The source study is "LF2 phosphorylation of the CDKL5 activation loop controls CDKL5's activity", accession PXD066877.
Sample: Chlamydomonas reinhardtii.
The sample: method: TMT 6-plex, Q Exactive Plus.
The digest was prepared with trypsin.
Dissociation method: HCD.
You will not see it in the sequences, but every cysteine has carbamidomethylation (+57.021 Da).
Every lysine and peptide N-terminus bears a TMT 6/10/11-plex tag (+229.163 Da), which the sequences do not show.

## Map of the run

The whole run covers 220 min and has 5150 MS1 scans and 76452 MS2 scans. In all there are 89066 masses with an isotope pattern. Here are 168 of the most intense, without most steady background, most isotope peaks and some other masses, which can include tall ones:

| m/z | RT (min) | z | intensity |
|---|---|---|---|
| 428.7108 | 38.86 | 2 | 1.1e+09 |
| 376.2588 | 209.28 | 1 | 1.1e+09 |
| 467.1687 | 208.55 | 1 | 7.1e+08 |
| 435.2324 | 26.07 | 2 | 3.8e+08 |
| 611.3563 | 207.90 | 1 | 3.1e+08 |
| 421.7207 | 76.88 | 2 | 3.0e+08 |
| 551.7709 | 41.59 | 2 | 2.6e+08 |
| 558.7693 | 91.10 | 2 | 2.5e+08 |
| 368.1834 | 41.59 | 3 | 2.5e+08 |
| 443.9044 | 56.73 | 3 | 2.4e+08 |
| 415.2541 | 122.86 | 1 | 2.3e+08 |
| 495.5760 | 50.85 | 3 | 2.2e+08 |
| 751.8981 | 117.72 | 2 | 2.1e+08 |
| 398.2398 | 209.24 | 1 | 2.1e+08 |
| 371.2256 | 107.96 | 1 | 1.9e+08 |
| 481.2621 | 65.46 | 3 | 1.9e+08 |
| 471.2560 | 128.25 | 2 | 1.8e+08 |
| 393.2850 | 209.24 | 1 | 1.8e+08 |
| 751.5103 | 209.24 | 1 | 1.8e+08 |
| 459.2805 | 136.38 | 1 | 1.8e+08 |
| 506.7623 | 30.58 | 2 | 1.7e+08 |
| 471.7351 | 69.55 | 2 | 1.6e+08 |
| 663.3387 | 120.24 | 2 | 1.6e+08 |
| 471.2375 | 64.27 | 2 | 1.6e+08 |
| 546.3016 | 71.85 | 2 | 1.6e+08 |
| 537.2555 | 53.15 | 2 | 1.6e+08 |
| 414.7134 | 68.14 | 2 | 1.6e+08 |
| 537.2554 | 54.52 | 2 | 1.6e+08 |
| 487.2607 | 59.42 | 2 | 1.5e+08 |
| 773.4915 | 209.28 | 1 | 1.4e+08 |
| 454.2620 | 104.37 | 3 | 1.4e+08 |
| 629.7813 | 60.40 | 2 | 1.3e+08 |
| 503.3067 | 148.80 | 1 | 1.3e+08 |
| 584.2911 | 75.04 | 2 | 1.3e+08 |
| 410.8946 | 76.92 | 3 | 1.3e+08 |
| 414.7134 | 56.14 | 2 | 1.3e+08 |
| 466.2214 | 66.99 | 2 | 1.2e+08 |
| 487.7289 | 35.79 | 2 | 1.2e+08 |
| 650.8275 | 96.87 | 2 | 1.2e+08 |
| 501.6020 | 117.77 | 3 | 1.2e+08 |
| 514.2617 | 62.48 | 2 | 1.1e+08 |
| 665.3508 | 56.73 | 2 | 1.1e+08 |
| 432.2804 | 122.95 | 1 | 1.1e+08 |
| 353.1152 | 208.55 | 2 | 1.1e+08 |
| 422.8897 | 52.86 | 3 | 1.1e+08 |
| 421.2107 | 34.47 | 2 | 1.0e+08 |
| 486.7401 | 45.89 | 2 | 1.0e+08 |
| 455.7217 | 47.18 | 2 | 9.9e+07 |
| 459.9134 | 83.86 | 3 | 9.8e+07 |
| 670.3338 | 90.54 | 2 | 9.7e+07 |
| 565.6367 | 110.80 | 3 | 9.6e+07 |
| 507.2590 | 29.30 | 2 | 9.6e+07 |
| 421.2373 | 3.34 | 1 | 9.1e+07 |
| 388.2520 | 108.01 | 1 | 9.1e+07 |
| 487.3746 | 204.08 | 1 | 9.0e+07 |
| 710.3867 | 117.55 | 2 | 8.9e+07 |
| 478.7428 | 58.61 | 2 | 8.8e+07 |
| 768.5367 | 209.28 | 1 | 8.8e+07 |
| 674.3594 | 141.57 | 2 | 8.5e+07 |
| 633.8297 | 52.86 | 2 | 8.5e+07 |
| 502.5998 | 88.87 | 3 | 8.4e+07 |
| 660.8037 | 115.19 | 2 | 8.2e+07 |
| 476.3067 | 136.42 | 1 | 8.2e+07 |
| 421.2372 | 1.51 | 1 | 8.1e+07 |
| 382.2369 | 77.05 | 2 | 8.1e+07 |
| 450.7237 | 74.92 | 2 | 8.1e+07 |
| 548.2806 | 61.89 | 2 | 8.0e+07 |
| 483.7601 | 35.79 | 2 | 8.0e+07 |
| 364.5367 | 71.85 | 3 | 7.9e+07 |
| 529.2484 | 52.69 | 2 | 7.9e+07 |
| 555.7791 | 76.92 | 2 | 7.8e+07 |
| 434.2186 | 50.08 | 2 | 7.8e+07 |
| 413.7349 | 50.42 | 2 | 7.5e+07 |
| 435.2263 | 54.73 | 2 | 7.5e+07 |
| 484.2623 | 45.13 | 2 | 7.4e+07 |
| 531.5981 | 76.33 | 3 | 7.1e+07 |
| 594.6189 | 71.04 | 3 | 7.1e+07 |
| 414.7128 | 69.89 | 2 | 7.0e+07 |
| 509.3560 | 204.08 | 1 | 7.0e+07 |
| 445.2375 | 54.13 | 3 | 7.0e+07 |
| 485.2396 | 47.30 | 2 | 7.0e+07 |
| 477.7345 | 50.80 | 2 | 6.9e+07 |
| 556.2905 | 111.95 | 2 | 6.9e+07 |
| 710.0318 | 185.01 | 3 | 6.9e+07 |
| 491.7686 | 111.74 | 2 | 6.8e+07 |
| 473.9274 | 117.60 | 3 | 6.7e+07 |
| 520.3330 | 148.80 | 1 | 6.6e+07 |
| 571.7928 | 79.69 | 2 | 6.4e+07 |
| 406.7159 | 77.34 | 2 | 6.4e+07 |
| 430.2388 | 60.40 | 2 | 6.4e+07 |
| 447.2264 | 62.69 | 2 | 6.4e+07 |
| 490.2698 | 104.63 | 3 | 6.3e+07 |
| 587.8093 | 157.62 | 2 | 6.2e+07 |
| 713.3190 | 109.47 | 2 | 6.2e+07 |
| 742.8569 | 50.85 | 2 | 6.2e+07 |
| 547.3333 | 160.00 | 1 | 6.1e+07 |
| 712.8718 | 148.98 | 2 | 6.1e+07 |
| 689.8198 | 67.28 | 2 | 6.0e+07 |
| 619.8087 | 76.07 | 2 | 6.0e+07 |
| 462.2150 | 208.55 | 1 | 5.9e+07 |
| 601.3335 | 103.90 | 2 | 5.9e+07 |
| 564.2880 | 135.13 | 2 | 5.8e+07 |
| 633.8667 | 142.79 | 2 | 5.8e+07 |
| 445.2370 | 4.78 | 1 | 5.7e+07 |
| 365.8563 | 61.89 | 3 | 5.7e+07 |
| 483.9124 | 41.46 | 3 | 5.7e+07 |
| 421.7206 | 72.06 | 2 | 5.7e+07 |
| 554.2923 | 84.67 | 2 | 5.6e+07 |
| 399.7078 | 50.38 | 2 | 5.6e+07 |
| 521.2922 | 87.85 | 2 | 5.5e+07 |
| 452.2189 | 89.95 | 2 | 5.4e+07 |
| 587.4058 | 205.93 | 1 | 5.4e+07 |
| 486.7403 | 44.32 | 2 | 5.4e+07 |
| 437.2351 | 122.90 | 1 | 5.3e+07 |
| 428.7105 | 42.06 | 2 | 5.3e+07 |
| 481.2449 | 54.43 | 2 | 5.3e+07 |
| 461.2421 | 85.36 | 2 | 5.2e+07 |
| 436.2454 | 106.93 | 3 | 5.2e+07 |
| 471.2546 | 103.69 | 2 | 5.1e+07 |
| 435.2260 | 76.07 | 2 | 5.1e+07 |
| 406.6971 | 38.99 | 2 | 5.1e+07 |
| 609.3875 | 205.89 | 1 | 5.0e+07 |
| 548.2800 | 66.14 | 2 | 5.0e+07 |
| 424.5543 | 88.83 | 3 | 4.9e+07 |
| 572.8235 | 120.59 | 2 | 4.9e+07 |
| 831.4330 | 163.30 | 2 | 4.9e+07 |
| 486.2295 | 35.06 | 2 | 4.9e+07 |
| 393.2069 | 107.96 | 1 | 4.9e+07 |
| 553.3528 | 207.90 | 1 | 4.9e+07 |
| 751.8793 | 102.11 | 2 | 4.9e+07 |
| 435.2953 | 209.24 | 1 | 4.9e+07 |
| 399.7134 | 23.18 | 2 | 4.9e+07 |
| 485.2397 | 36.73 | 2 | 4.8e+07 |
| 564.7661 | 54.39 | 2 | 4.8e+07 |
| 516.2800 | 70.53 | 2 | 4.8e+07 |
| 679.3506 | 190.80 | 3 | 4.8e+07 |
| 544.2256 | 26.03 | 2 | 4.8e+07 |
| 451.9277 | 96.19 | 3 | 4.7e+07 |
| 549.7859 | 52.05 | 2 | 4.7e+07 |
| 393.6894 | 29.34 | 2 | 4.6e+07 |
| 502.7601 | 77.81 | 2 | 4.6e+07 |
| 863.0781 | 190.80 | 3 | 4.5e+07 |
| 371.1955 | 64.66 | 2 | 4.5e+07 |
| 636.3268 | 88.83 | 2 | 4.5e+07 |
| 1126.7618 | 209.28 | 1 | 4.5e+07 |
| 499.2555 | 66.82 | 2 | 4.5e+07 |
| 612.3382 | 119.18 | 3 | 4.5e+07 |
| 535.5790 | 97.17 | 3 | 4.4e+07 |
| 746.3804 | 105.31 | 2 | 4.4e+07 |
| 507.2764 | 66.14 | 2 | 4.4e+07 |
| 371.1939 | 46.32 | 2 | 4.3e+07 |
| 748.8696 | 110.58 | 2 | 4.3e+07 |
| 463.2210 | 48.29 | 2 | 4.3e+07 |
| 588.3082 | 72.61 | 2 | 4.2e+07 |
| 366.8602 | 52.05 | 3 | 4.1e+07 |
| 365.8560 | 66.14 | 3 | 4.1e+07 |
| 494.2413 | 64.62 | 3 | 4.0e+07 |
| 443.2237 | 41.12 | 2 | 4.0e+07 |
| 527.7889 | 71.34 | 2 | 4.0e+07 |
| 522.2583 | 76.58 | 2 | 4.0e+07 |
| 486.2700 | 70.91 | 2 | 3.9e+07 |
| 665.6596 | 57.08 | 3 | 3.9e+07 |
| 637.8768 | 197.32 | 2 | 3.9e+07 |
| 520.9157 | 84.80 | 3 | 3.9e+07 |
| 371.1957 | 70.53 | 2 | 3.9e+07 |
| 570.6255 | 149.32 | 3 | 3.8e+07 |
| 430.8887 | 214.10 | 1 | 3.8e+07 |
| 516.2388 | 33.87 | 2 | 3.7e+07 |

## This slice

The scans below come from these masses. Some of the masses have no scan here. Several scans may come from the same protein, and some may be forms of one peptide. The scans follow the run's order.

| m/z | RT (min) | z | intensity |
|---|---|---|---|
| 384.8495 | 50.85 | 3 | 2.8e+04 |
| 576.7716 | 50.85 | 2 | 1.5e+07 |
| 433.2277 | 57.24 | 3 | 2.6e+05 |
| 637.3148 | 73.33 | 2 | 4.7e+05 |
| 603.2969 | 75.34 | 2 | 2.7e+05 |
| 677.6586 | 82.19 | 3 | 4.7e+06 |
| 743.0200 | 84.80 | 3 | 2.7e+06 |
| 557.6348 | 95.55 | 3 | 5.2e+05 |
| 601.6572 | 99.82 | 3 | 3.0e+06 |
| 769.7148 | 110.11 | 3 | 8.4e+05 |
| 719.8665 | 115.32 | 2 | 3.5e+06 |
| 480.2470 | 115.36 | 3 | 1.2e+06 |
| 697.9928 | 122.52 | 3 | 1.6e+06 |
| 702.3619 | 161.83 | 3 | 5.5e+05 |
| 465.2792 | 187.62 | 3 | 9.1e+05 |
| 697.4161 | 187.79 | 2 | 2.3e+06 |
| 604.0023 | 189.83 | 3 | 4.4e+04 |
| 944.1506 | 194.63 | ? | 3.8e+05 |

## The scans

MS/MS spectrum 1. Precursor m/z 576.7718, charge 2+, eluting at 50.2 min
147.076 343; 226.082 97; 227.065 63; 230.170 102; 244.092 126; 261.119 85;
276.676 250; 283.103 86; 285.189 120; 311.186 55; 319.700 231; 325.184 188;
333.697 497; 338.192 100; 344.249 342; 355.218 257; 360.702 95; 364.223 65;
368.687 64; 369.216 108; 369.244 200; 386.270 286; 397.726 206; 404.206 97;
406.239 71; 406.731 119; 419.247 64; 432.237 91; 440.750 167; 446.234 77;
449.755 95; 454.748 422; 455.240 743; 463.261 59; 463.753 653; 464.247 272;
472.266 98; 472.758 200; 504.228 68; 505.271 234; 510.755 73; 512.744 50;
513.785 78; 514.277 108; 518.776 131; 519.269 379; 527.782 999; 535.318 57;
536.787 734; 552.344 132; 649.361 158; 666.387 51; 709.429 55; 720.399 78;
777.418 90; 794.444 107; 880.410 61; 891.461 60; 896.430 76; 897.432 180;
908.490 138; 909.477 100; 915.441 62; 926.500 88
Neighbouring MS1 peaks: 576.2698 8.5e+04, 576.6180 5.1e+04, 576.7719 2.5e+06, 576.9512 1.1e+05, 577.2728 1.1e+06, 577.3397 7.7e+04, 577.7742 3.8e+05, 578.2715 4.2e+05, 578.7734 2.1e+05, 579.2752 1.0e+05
Ranking:
  RPS(+79.97)NAGNQ 99%
Matched peaks: 147.076 (y1); 230.170 (whole tag); 244.092 (y2-17); 261.119 (y2); 333.697 (b4-98(2+)); 369.216 (b5-98(2+)); 386.270 (b1); 397.726 (b6-98(2+)); 454.748 (b7-98(2+)); 527.782 (precursor-98(2+)); 552.344 (b3-98); 666.387 (b4-98); 794.444 (b6-98); 908.490 (b7-98)

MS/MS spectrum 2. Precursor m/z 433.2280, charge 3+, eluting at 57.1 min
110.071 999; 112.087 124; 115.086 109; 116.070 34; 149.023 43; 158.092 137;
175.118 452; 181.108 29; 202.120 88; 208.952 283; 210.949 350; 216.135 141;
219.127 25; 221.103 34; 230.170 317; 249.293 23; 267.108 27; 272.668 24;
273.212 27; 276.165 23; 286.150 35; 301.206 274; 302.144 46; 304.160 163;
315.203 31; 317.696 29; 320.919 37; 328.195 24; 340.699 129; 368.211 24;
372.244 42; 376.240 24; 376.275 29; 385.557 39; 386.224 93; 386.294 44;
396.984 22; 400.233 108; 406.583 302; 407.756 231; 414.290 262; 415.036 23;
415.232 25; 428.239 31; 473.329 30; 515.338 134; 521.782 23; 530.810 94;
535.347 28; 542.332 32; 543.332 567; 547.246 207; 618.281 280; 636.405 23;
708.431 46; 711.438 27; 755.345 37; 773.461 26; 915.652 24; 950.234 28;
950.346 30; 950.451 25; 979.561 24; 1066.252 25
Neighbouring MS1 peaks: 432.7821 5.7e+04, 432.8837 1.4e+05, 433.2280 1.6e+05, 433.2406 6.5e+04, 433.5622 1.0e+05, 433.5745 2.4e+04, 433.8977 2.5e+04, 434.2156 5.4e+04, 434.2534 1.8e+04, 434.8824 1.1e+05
Ranking:
  AIEHANEER 99%
Matched peaks: 110.071 (Imm-H); 112.087 (Imm-R-17); 158.092 (y1-17); 175.118 (y1); 230.170 (whole tag); 267.108 (int(EH)); 273.212 (a1); 286.150 (y2-18); 301.206 (b1); 304.160 (y2); 340.699 (b4(2+)); 386.294 (a2); 414.290 (b2); 515.338 (a3); 543.332 (b3); 547.246 (y4); 618.281 (y5); 755.345 (y6)

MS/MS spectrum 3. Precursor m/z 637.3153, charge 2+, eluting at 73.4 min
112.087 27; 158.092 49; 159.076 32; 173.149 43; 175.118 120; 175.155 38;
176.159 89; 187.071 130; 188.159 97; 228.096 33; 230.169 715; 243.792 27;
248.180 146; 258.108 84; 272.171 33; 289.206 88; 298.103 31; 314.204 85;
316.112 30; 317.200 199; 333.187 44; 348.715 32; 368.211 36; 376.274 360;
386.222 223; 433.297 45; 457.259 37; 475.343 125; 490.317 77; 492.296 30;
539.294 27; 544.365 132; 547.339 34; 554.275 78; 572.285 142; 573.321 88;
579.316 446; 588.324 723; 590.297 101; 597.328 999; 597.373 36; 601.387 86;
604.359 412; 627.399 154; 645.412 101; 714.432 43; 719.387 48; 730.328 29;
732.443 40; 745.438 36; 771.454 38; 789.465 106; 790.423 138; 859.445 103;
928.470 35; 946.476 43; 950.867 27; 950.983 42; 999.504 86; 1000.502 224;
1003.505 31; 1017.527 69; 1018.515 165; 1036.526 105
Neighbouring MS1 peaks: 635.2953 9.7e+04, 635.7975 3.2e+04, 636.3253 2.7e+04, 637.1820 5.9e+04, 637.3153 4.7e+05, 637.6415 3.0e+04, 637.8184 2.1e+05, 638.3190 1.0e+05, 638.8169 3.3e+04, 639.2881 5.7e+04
Ranking:
  SS(+79.97)ADGGGGK 99%
Matched peaks: 230.169 (whole tag); 289.206 (a1); 317.200 (b1); 376.274 (y1); 386.222 (b2-98); 433.297 (y2); 457.259 (b3-98); 490.317 (y3); 547.339 (y4); 572.285 (b4-98); 588.324 (precursor-98(2+)); 604.359 (y5); 719.387 (y6); 790.423 (y7); 859.445 (y8-98)

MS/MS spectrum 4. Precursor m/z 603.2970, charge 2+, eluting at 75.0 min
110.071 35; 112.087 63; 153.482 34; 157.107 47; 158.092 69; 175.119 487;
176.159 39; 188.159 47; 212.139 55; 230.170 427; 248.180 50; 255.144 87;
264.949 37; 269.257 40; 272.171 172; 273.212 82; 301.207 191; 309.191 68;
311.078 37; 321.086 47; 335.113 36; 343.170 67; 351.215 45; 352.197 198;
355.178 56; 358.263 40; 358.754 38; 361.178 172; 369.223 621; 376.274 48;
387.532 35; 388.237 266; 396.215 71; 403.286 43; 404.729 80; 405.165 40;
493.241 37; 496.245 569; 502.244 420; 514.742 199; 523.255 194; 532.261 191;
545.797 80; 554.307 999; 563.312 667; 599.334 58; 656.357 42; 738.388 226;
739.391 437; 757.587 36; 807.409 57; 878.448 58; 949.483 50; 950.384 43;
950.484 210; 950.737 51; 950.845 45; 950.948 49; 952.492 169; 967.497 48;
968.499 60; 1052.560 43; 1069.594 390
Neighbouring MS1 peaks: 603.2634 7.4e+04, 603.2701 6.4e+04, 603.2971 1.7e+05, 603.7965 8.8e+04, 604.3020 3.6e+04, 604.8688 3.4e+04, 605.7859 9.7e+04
Ranking:
  ASPNGT(+79.97)PPR 99%
Matched peaks: 112.087 (Imm-R-17); 157.107 (y1-18); 158.092 (y1-17); 175.119 (y1); 230.170 (whole tag); 255.144 (y2-17); 272.171 (y2); 273.212 (a1); 301.207 (b1); 351.215 (y3-18); 352.197 (y3-17); 369.223 (y3); 388.237 (b2); 554.307 (precursor-98(2+)); 599.334 (b4); 656.357 (b5); 739.391 (b6-98); 807.409 (y8-98)

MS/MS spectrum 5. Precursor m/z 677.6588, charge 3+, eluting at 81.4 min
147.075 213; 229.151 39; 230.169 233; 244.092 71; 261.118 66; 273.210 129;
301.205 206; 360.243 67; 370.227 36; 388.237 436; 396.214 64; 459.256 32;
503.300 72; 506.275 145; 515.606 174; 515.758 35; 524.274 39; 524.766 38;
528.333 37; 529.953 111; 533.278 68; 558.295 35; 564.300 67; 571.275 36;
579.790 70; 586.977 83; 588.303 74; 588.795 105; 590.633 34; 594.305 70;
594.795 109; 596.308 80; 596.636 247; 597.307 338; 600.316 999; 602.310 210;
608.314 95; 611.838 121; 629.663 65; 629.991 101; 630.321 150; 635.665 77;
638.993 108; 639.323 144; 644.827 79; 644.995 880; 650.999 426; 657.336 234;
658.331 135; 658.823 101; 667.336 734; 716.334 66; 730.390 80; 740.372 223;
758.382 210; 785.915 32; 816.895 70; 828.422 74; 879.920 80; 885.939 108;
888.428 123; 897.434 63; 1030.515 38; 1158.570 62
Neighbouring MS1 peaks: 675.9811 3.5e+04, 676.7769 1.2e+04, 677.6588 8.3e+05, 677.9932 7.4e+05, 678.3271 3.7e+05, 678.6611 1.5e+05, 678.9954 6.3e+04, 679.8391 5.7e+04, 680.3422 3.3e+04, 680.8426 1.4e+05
Ranking:
  ASPN(+0.98)GT(+79.97)PPRRPSNAGNQ 60%
Matched peaks: 147.075 (y1); 230.169 (whole tag); 244.092 (y2-17); 261.118 (y2); 273.210 (a1); 301.205 (b1); 360.243 (a2); 370.227 (b2-18); 388.237 (b2); 588.303 (y11-18(2+)); 588.795 (y11-17(2+)); 597.307 (y11(2+)); 600.316 (b4); 639.323 (b5-18); 644.995 (precursor-98(3+)); 657.336 (b5); 667.336 (y13-98(2+)); 740.372 (b6-98); 816.895 (y16-98(2+))

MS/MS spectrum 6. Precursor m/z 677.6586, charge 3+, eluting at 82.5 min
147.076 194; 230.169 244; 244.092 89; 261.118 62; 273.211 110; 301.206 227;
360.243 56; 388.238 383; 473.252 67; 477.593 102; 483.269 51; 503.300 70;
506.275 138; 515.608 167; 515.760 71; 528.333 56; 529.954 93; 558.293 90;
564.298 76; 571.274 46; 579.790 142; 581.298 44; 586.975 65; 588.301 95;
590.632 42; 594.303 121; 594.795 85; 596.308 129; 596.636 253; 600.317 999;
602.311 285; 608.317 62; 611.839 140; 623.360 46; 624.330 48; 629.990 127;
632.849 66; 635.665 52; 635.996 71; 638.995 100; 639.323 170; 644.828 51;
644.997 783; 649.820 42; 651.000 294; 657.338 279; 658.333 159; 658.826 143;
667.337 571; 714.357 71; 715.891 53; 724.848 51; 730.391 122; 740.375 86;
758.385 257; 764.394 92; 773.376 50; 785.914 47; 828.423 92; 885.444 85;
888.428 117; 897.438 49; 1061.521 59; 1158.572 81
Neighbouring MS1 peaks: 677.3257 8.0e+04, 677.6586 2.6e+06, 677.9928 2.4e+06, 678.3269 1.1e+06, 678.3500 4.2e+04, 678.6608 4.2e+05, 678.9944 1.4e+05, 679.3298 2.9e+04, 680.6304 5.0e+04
Ranking:
  ASPN(+0.98)GT(+79.97)PPRRPSNAGNQ 75%
Matched peaks: 147.076 (y1); 230.169 (whole tag); 244.092 (y2-17); 261.118 (y2); 273.211 (a1); 301.206 (b1); 360.243 (a2); 388.238 (b2); 588.301 (y11-18(2+)); 600.317 (b4); 639.323 (b5-18); 644.997 (precursor-98(3+)); 657.338 (b5); 667.337 (y13-98(2+)); 715.891 (b12-98(2+)); 724.848 (y14-98(2+)); 740.375 (b6-98); 773.376 (y15-98(2+))

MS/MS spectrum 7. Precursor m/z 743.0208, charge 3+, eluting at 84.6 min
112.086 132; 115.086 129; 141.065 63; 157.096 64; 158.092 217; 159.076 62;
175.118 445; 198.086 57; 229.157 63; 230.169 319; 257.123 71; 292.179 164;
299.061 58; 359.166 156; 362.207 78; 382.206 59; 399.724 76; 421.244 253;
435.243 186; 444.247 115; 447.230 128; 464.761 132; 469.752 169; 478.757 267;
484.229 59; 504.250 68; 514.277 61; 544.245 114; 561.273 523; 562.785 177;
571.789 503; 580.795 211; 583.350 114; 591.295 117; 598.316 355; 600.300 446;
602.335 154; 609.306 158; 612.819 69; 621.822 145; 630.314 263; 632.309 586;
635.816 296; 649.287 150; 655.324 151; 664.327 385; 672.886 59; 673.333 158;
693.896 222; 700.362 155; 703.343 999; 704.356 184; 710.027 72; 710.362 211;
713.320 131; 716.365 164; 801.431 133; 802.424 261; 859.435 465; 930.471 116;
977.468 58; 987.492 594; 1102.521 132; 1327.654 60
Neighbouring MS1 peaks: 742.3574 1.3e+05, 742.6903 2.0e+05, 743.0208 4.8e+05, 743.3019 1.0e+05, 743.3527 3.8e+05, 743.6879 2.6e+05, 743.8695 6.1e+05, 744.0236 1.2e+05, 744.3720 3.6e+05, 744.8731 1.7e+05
Ranking:
  ARGS(+79.97)GTGASADGAGVAAGGAGGSR 90%
  ARGSGT(+79.97)GASADGAGVAAGGAGGSR 5%
The fragments leave the site open.
Matched peaks (first sequence): 112.086 (Imm-R-17); 141.065 (int(GT-18)); 157.096 (int(GV)); 158.092 (y1-17); 159.076 (int(GT)); 175.118 (y1); 229.157 (b2(2+)); 230.169 (whole tag); 257.123 (int(AAGG)); 292.179 (b4-98(2+)); 359.166 (y4-17); 399.724 (b7-98(2+)); 435.243 (b8-98(2+)); 447.230 (y5); 478.757 (b9-98(2+)); 484.229 (b8(2+)); 504.250 (y6); 514.277 (b10-98(2+)); 544.245 (y7-17); 561.273 (y7); 571.789 (b11-98(2+)); 583.350 (b4-98); 600.300 (b12-98(2+)); 632.309 (y8); 635.816 (b13-98(2+)); 649.287 (b12(2+)); 664.327 (b14-98(2+)); 703.343 (y9); 710.362 (precursor-98(3+)); 713.320 (b14(2+)); 859.435 (y11); 930.471 (y12); 987.492 (y13); 1102.521 (y14); 1327.654 (b14-98)

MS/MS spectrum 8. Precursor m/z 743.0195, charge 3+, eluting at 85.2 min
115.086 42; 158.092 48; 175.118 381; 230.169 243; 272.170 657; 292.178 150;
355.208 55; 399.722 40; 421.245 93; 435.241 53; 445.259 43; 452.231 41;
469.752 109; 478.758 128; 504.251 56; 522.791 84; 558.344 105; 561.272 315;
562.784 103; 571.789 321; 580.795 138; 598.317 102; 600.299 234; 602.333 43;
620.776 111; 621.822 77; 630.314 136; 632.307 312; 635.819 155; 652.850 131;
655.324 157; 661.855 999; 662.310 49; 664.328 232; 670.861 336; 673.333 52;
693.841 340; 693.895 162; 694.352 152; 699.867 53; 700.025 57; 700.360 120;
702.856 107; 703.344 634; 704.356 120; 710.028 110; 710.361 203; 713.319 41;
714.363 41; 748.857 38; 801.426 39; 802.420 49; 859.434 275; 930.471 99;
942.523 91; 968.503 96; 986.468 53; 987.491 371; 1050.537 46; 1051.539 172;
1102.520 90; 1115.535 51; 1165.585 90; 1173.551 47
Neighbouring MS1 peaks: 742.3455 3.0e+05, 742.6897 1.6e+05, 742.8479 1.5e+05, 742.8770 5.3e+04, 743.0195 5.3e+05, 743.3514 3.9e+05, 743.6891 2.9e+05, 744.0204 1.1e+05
The same precursor as scan 7. The peaks in common include scan 7's y6, y7, y8, y9, y11, y12, y13 and y14.
Ranking:
  ARGS(+79.97)GTGASADGAGVAAGGAGGSR 90%
  ARGSGT(+79.97)GASADGAGVAAGGAGGSR 10%
The fragments leave the site open.
Matched peaks (first sequence): 158.092 (y1-17); 175.118 (y1); 230.169 (whole tag); 292.178 (b4-98(2+)); 399.722 (b7-98(2+)); 435.241 (b8-98(2+)); 478.758 (b9-98(2+)); 504.251 (y6); 561.272 (y7); 571.789 (b11-98(2+)); 600.299 (b12-98(2+)); 620.776 (b11(2+)); 632.307 (y8); 635.819 (b13-98(2+)); 664.328 (b14-98(2+)); 703.344 (y9); 710.361 (precursor-98(3+)); 713.319 (b14(2+)); 802.420 (y10); 859.434 (y11); 930.471 (y12); 987.491 (y13); 1102.520 (y14); 1173.551 (y15)

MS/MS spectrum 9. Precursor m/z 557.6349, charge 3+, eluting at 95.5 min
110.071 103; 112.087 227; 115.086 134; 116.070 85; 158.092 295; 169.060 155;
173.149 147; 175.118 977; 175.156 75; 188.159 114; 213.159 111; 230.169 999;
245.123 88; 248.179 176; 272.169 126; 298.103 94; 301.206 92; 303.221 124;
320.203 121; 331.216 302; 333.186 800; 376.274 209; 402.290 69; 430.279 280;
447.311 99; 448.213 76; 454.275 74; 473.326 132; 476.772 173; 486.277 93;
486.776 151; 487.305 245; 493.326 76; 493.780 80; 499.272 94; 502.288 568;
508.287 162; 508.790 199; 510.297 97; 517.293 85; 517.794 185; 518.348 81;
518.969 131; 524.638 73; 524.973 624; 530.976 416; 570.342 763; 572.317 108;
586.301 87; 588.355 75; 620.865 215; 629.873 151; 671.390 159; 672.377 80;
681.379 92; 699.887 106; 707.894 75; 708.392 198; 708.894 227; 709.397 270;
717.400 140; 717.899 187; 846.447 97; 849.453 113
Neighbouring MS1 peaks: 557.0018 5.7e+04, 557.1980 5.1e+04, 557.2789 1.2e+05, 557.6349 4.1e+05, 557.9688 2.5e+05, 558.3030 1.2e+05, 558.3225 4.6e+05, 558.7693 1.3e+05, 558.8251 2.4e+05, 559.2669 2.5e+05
Ranking:
  TVGT(+79.97)PTKDASR 95%
Matched peaks: 112.087 (Imm-R-17); 158.092 (y1-17); 175.118 (y1); 230.169 (whole tag); 245.123 (y2-17); 303.221 (a1); 331.216 (b1); 333.186 (y3); 402.290 (a2); 448.213 (y4); 487.305 (b3); 502.288 (y7(2+)); 524.973 (precursor-98(3+)); 570.342 (b4-98); 572.317 (y9-98(2+)); 620.865 (b8-98(2+)); 671.390 (int(PTKD))

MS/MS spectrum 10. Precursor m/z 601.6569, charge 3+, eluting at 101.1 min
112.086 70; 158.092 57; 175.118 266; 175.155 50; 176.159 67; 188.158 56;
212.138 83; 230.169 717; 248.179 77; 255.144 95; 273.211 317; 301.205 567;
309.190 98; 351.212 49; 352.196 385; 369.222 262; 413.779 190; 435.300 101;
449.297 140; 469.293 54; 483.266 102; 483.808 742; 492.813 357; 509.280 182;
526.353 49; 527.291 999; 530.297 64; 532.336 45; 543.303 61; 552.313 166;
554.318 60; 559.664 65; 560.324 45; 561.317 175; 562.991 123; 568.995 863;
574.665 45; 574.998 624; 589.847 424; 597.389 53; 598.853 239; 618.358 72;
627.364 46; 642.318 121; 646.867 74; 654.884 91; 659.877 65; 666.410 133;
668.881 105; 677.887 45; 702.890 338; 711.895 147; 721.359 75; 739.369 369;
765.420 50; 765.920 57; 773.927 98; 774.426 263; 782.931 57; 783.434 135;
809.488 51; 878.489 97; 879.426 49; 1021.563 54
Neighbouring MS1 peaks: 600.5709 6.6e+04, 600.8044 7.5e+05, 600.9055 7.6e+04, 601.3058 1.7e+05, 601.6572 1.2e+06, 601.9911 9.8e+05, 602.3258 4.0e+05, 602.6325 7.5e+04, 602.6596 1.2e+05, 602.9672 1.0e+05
Relative to scan 4, this peptide measures about 597.37 Da heavier. Shared peaks include scan 4's b1, y1 and y3.
Ranking:
  APAKASPN(+0.98)GT(+79.97)PPR 80%
Matched peaks: 112.086 (Imm-R-17); 158.092 (y1-17); 175.118 (y1); 230.169 (whole tag); 255.144 (y2-17); 273.211 (a1); 301.205 (b1); 351.212 (y3-18); 352.196 (y3-17); 369.222 (y3); 413.779 (b4(2+)); 449.297 (b5(2+)); 469.293 (b3); 483.808 (b6-18(2+)); 492.813 (b6(2+)); 509.280 (y5-98); 526.353 (int(PAK)); 532.336 (b7-18(2+)); 568.995 (precursor-98(3+)); 589.847 (b8-18(2+)); 597.389 (int(PAKA)); 598.853 (b8(2+)); 618.358 (b9-18(2+)); 627.364 (b9(2+)); 668.881 (b10-98(2+)); 702.890 (y12-98(2+)); 721.359 (y7-98); 879.426 (y9-98)

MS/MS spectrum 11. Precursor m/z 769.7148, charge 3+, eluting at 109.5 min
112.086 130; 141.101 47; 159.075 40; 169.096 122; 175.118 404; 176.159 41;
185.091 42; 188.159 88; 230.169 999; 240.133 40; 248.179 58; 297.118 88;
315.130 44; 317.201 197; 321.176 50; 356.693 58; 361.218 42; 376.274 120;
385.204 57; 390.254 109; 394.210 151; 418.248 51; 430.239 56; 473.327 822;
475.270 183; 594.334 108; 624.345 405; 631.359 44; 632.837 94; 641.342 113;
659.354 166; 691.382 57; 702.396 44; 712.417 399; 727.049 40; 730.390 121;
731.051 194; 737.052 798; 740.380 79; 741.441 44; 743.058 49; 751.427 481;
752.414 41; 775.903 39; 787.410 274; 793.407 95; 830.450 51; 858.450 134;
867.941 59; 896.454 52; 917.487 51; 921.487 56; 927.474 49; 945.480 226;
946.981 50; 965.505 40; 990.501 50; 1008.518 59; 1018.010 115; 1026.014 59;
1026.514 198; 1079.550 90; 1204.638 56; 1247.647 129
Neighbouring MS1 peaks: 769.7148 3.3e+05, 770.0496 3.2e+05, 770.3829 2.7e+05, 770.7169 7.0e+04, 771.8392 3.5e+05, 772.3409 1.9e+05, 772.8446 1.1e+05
Ranking:
  STGPSAGASPAASSARPPS(+79.97)VSR 90%
  STGPSAGASPAASSARPPSVS(+79.97)R 10%
The fragments leave the site open.
Matched peaks (first sequence): 112.086 (Imm-R-17); 141.101 (int(PA-28)); 159.075 (int(TG)); 169.096 (int(PA)); 175.118 (y1); 185.091 (int(PS)); 230.169 (whole tag); 240.133 (int(PAA)); 317.201 (b1); 361.218 (y3); 390.254 (a2); 418.248 (b2); 430.239 (y4-98); 475.270 (b3); 624.345 (y6-98); 631.359 (a5); 632.837 (y13-98(2+)); 641.342 (b5-18); 659.354 (b5); 702.396 (a6); 730.390 (b6); 737.052 (precursor-98(3+)); 740.380 (y16-98(2+)); 775.903 (y17-98(2+)); 787.410 (b7); 793.407 (b16(2+)); 830.450 (a8); 858.450 (b8); 867.941 (y19-98(2+)); 896.454 (y20-98(2+)); 917.487 (a9); 927.474 (b9-18); 945.480 (b9); 946.981 (y21-98(2+))

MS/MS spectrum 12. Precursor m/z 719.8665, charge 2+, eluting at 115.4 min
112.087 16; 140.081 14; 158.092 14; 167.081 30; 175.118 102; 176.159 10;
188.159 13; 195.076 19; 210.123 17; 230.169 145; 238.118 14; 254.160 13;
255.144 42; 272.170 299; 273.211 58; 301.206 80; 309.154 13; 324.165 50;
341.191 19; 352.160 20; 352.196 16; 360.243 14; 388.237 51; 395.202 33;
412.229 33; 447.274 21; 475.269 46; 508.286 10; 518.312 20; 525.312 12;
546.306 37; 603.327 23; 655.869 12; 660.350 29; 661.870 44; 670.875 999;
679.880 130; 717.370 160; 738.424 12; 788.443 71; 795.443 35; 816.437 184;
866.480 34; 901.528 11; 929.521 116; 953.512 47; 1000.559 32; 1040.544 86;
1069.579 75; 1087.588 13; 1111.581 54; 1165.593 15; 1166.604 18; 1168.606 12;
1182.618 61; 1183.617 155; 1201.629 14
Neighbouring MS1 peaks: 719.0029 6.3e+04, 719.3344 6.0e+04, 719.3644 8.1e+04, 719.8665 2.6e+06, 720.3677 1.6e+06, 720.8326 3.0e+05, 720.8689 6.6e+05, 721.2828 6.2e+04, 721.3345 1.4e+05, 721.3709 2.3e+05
Ranking:
  ASSAGGGVLAS(+79.97)PR 99%
Matched peaks: 112.087 (Imm-R-17); 158.092 (y1-17); 175.118 (y1); 230.169 (whole tag); 254.160 (y2-18); 255.144 (y2-17); 272.170 (y2); 273.211 (a1); 301.206 (b1); 341.191 (y3-98); 360.243 (a2); 388.237 (b2); 412.229 (y4-98); 447.274 (a3); 475.269 (b3); 518.312 (a4); 525.312 (y5-98); 546.306 (b4); 603.327 (b5); 660.350 (b6); 670.875 (precursor-98(2+)); 717.370 (b7); 738.424 (y8-98); 788.443 (a8); 795.443 (y9-98); 816.437 (b8); 866.480 (y10-98); 901.528 (a9); 929.521 (b9); 953.512 (y11-98); 1000.559 (b10); 1040.544 (y12-98); 1069.579 (b11-98)

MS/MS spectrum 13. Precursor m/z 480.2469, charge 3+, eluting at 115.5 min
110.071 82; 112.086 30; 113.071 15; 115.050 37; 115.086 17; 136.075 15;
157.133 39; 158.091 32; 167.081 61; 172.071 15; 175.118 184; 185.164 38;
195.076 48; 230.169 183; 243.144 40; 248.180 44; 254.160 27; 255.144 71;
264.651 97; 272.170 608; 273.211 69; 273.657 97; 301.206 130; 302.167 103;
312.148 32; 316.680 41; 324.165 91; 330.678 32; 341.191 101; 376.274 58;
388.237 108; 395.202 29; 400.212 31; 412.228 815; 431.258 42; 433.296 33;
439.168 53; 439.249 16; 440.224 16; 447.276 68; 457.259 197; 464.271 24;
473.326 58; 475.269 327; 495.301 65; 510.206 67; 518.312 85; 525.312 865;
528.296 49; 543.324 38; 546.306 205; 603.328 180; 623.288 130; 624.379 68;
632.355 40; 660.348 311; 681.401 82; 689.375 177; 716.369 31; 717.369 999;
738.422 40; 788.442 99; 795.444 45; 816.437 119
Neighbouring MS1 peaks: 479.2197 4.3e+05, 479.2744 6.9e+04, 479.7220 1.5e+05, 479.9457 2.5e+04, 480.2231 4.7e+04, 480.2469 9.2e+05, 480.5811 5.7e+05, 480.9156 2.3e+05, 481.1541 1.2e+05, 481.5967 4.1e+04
Same neutral mass as scan 12, in a different charge state and at about the same time. The peaks in common include that scan's b3, b4, b5, b6, b7, b8, y1 and y2.
Ranking:
  ASSAGGGVLAS(+79.97)PR 99%
Matched peaks: 112.086 (Imm-R-17); 115.050 (int(GG)); 158.091 (y1-17); 172.071 (int(GGG)); 175.118 (y1); 230.169 (whole tag); 254.160 (y2-18); 255.144 (y2-17); 272.170 (y2); 273.211 (a1); 301.206 (b1); 312.148 (y5(2+)); 341.191 (y3-98); 388.237 (b2); 412.228 (y4-98); 439.168 (y3); 447.276 (a3); 457.259 (b3-18); 475.269 (b3); 510.206 (y4); 518.312 (a4); 525.312 (y5-98); 528.296 (b4-18); 546.306 (b4); 603.328 (b5); 623.288 (y5); 624.379 (y6-98); 632.355 (a6); 660.348 (b6); 681.401 (y7-98); 689.375 (a7); 717.369 (b7); 738.422 (y8-98); 788.442 (a8); 795.444 (y9-98); 816.437 (b8)

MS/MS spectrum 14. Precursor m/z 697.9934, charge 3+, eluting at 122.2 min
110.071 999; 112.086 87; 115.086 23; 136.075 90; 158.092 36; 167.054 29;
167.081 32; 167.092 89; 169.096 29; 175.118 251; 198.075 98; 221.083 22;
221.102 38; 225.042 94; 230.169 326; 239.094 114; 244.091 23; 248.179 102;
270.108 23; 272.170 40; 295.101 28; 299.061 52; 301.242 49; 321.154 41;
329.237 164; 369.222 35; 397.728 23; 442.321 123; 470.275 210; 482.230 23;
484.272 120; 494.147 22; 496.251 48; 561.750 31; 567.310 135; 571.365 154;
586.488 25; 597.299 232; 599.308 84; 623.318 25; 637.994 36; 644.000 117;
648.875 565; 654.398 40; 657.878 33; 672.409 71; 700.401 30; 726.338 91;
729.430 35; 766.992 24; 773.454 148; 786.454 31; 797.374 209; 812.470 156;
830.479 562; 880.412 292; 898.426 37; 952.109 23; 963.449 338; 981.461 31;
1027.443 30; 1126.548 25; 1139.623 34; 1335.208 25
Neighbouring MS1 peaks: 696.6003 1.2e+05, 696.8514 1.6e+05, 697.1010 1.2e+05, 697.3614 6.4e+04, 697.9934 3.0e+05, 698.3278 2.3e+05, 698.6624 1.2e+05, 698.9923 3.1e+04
Ranking:
  VIETTGHM(+15.99)T(+79.97)AETGTYR 99%
Matched peaks: 110.071 (Imm-H); 112.086 (Imm-R-17); 136.075 (Imm-Y); 158.092 (y1-17); 175.118 (y1); 230.169 (whole tag); 301.242 (a1); 321.154 (y2-17); 329.237 (b1); 442.321 (b2); 484.272 (b7(2+)); 496.251 (y4); 571.365 (b3); 597.299 (y5); 599.308 (b9-98(2+)); 654.398 (b4-18); 672.409 (b4); 726.338 (y6); 773.454 (b5); 797.374 (y7); 812.470 (b6-18); 830.479 (b6); 880.412 (y8-98); 1027.443 (y9-98)

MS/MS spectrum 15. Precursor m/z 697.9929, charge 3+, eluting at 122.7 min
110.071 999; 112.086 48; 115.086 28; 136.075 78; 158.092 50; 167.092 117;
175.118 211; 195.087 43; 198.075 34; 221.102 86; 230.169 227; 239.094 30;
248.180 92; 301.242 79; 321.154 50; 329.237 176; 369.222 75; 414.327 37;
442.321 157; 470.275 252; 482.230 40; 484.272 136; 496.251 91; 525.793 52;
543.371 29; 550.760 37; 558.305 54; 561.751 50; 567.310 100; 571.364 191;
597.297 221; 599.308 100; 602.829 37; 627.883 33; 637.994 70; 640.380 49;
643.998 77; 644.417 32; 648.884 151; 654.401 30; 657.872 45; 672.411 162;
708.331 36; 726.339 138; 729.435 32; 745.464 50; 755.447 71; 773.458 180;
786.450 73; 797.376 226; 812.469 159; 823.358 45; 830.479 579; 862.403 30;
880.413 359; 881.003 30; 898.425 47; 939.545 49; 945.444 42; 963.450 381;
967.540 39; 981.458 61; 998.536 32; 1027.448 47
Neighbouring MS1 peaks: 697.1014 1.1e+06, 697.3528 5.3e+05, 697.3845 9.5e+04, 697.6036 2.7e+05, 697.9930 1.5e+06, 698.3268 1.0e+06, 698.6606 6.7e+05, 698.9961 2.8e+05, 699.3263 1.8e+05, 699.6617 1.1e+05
The same precursor as scan 14. The peaks in common include scan 14's b5, b6, b7(2+), y1, y4, y5, y6 and y7.
Ranking:
  VIETTGHM(+15.99)T(+79.97)AETGTYR 99%
Matched peaks: 110.071 (Imm-H); 112.086 (Imm-R-17); 136.075 (Imm-Y); 158.092 (y1-17); 167.092 (int(GH-28)); 175.118 (y1); 195.087 (int(GH)); 230.169 (whole tag); 301.242 (a1); 321.154 (y2-17); 329.237 (b1); 414.327 (a2); 442.321 (b2); 484.272 (b7(2+)); 496.251 (y4); 543.371 (a3); 571.364 (b3); 597.297 (y5); 599.308 (b9-98(2+)); 644.417 (a4); 654.401 (b4-18); 672.411 (b4); 708.331 (y6-18); 726.339 (y6); 745.464 (a5); 755.447 (b5-18); 773.458 (b5); 797.376 (y7); 812.469 (b6-18); 830.479 (b6); 880.413 (y8-98); 939.545 (a7); 967.540 (b7); 1027.448 (y9-98)

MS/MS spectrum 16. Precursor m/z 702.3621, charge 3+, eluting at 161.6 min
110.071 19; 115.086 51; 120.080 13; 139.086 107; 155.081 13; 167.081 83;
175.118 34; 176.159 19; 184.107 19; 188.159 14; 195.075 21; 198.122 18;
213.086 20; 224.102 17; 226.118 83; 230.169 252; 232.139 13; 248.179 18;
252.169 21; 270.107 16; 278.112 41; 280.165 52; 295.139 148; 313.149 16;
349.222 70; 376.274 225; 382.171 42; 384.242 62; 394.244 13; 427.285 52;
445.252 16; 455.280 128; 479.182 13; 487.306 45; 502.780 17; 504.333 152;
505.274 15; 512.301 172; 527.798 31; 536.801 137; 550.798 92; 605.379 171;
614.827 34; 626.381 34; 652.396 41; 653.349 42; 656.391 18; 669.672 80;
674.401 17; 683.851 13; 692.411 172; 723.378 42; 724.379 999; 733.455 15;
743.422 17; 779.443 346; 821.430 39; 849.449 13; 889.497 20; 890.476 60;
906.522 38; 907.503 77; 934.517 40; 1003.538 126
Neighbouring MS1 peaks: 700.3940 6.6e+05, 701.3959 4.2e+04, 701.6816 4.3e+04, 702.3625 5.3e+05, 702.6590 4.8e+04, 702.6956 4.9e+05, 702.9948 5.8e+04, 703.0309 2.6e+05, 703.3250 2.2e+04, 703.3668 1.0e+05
Ranking: no confident match

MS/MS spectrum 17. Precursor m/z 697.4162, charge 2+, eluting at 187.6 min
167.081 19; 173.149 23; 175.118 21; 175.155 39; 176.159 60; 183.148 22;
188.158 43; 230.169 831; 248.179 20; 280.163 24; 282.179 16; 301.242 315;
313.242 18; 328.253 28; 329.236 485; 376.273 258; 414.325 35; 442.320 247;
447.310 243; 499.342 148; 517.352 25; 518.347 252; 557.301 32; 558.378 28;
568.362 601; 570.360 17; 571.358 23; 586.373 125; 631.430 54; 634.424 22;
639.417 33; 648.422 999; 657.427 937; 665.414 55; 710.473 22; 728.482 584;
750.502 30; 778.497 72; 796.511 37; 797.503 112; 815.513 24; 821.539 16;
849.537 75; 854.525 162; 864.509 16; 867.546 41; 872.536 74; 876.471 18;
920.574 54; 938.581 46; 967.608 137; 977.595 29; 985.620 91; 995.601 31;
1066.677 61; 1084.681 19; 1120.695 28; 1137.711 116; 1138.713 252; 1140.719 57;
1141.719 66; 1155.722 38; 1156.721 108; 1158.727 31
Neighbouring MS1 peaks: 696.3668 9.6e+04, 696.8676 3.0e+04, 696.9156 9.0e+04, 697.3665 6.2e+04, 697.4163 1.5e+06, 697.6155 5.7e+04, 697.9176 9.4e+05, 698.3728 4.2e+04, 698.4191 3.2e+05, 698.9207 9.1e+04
Ranking:
  VLGS(+79.97)PLAAK 99%
Matched peaks: 230.169 (whole tag); 282.179 (int(PLA)); 301.242 (a1); 329.236 (b1); 376.273 (y1); 414.325 (a2); 442.320 (b2); 447.310 (y2); 499.342 (b3); 518.347 (y3); 568.362 (b4-98); 631.430 (y4); 648.422 (precursor-98(2+)); 665.414 (b5-98); 728.482 (y5); 778.497 (b6-98); 797.503 (y6-98); 849.537 (b7-98); 854.525 (y7-98); 876.471 (b6); 920.574 (b8-98); 967.608 (y8-98)

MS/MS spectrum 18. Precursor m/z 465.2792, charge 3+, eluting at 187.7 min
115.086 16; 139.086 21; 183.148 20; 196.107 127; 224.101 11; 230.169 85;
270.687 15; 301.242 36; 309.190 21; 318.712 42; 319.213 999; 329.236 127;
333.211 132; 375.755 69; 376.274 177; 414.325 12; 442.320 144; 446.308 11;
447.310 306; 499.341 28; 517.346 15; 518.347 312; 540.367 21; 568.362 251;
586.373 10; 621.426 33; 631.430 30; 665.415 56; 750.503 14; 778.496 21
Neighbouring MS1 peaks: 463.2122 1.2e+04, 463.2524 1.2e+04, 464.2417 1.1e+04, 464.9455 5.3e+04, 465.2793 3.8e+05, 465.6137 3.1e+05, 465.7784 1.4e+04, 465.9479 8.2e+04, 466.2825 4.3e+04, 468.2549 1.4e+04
The same neutral mass as scan 17, in a different charge state and at about the same time. The peaks in common include scan 17's b1, b2, b3, y1, y2, y3 and y4.
Ranking:
  VLGS(+79.97)PLAAK 99%
Matched peaks: 230.169 (whole tag); 301.242 (a1); 329.236 (b1); 376.274 (y1); 414.325 (a2); 442.320 (b2); 447.310 (y2); 499.341 (b3); 518.347 (y3); 568.362 (b4-98); 631.430 (y4); 665.415 (b5-98); 778.496 (b6-98)

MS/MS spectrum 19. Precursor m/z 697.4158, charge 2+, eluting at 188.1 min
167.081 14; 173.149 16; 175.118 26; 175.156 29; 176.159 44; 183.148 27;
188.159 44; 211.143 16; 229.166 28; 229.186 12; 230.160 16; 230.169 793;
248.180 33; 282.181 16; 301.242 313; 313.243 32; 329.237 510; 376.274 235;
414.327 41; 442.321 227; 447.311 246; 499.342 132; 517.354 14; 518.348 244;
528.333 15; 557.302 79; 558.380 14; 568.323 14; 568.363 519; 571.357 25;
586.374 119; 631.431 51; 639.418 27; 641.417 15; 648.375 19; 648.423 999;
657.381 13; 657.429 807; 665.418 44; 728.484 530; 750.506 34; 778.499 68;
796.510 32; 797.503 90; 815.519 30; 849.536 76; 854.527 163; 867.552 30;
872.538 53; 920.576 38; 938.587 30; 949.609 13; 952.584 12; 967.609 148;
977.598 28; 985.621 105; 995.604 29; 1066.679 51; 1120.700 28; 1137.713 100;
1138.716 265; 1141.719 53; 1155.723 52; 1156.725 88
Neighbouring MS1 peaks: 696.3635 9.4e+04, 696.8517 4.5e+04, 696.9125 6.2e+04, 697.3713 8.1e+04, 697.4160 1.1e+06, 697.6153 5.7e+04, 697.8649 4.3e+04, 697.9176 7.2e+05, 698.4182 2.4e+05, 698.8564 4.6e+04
The same precursor as scan 17. The peaks in common include that scan's b1, b2, b3, y1, y2, y3, y4 and y5.
Ranking:
  VLGS(+79.97)PLAAK 99%
Matched peaks: 183.148 (int(PL-28)); 211.143 (int(PL)); 230.169 (whole tag); 282.181 (int(PLA)); 301.242 (a1); 329.237 (b1); 376.274 (y1); 414.327 (a2); 442.321 (b2); 447.311 (y2); 499.342 (b3); 518.348 (y3); 568.363 (b4-98); 631.431 (y4); 648.423 (precursor-98(2+)); 665.418 (b5-98); 728.484 (y5); 778.499 (b6-98); 797.503 (y6-98); 849.536 (b7-98); 854.527 (y7-98); 920.576 (b8-98); 967.609 (y8-98)

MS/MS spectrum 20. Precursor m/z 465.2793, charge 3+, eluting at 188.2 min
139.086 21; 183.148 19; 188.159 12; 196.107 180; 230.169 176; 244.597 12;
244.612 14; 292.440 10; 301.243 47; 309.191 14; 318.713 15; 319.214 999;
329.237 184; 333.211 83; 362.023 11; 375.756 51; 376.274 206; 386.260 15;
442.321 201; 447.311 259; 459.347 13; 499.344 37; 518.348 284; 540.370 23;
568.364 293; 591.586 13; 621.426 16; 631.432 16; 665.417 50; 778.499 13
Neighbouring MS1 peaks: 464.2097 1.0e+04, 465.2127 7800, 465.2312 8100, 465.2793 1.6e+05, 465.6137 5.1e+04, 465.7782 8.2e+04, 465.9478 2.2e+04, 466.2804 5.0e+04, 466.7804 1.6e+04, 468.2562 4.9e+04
Same precursor as scan 18. Shared peaks include that scan's b1, b2, b3, y1, y2, y3 and y4.
Ranking:
  VLGS(+79.97)PLAAK 99%
Matched peaks: 230.169 (whole tag); 301.243 (a1); 329.237 (b1); 376.274 (y1); 442.321 (b2); 447.311 (y2); 499.344 (b3); 518.348 (y3); 568.364 (b4-98); 631.432 (y4); 665.417 (b5-98); 778.499 (b6-98)

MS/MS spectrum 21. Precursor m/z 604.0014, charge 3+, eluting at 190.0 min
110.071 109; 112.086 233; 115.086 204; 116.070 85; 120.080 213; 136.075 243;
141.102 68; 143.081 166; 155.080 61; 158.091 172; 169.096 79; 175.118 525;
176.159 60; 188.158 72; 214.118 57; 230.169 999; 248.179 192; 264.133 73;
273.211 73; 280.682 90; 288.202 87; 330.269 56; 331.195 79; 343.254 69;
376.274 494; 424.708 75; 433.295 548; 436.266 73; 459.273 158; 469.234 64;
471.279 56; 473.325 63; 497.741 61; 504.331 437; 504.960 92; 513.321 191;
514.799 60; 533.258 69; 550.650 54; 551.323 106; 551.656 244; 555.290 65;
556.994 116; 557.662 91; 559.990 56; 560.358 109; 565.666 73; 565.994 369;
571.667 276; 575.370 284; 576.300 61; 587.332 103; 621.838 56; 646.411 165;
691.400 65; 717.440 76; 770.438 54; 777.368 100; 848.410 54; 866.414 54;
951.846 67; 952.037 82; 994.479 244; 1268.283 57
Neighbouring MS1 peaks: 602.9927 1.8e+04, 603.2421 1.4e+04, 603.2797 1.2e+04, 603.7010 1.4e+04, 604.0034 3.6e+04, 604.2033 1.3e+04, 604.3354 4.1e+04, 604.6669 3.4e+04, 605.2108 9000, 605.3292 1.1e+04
Ranking:
  LTS(+79.97)PSAAGVAAAAGK 85%
  LT(+79.97)SPSAAGVAAAAGK 10%
The fragments leave the site open.
Matched peaks (first sequence): 214.118 (int(AAA)); 230.169 (whole tag); 343.254 (b1); 376.274 (y1); 433.295 (y2); 504.331 (y3); 513.321 (b3-98); 575.370 (y4); 646.411 (y5); 717.440 (y6); 777.368 (b5-18); 848.410 (b6-18); 866.414 (b6); 994.479 (b8)

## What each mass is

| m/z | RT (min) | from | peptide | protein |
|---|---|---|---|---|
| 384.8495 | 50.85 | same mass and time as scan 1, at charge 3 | RPS(+79.97)NAGNQ | D1BLIC |
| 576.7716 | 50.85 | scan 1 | RPS(+79.97)NAGNQ | D1BLIC |
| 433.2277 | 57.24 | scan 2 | AIEHANEER | D1BLIC |
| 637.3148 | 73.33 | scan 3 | SS(+79.97)ADGGGGK | Uncharacterized protein (A0A2K3DXH6) |
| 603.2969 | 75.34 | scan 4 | ASPNGT(+79.97)PPR | D1BLIC |
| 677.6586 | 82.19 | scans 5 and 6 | ASPN(+0.98)GT(+79.97)PPRRPSNAGNQ (uncertain) | D1BLIC, if the peptide is right |
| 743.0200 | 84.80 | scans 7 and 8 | ARGS(+79.97)GTGASADGAGVAAGGAGGSR (site uncertain) | Uncharacterized protein (A0A2K3DXH6) |
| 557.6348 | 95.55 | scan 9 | TVGT(+79.97)PTKDASR | Uncharacterized protein (A0A2K3DGG9) |
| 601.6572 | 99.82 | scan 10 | APAKASPN(+0.98)GT(+79.97)PPR (uncertain) | D1BLIC, if the peptide is right |
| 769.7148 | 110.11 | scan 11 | STGPSAGASPAASSARPPS(+79.97)VSR (site uncertain) | Uncharacterized protein (A0A2K3DGG9) |
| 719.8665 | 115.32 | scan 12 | ASSAGGGVLAS(+79.97)PR | Uncharacterized protein (A0A2K3DXH6) |
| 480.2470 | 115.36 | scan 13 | ASSAGGGVLAS(+79.97)PR | Uncharacterized protein (A0A2K3DXH6) |
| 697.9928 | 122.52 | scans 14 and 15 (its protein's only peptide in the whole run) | VIETTGHM(+15.99)T(+79.97)AETGTYR | non-specific serine/threonine protein kinase (A0A2K3CTH4) (rests on one peptide) |
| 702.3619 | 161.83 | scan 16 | not assigned | - |
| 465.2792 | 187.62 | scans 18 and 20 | VLGS(+79.97)PLAAK | Uncharacterized protein (A8I0R8) |
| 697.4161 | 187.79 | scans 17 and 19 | VLGS(+79.97)PLAAK | Uncharacterized protein (A8I0R8) |
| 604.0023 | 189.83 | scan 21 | LTS(+79.97)PSAAGVAAAAGK (site uncertain) | Uncharacterized protein (A8I0R8) |
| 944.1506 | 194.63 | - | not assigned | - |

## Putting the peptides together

- Scans 1, 2 and 4: 3 peptides of Cytoplasmic dynein 2 light intermediate chain 1 (D1BLIC, Q7XA07). These scans cover residues 22-30 and 411-427 of its 427 residues. Scans 5, 6 and 10 may belong here too.
- Scans 3, 7, 8, 12 and 13: 3 peptides of Uncharacterized protein (CHLRE_03g177650v5, A0A2K3DXH6). These scans cover residues 1153-1161, 1281-1293 and 2575-2598 of its 2707 residues.
- Scans 9 and 11: 2 peptides of Uncharacterized protein (CHLRE_08g361200v5, A0A2K3DGG9). These scans cover residues 7-39 of its 608 residues.
- Scans 17, 18, 19, 20 and 21: 2 peptides of Uncharacterized protein (CHLRE_10g457850v5, A8I0R8). These scans cover residues 164-178 and 194-202 of its 202 residues.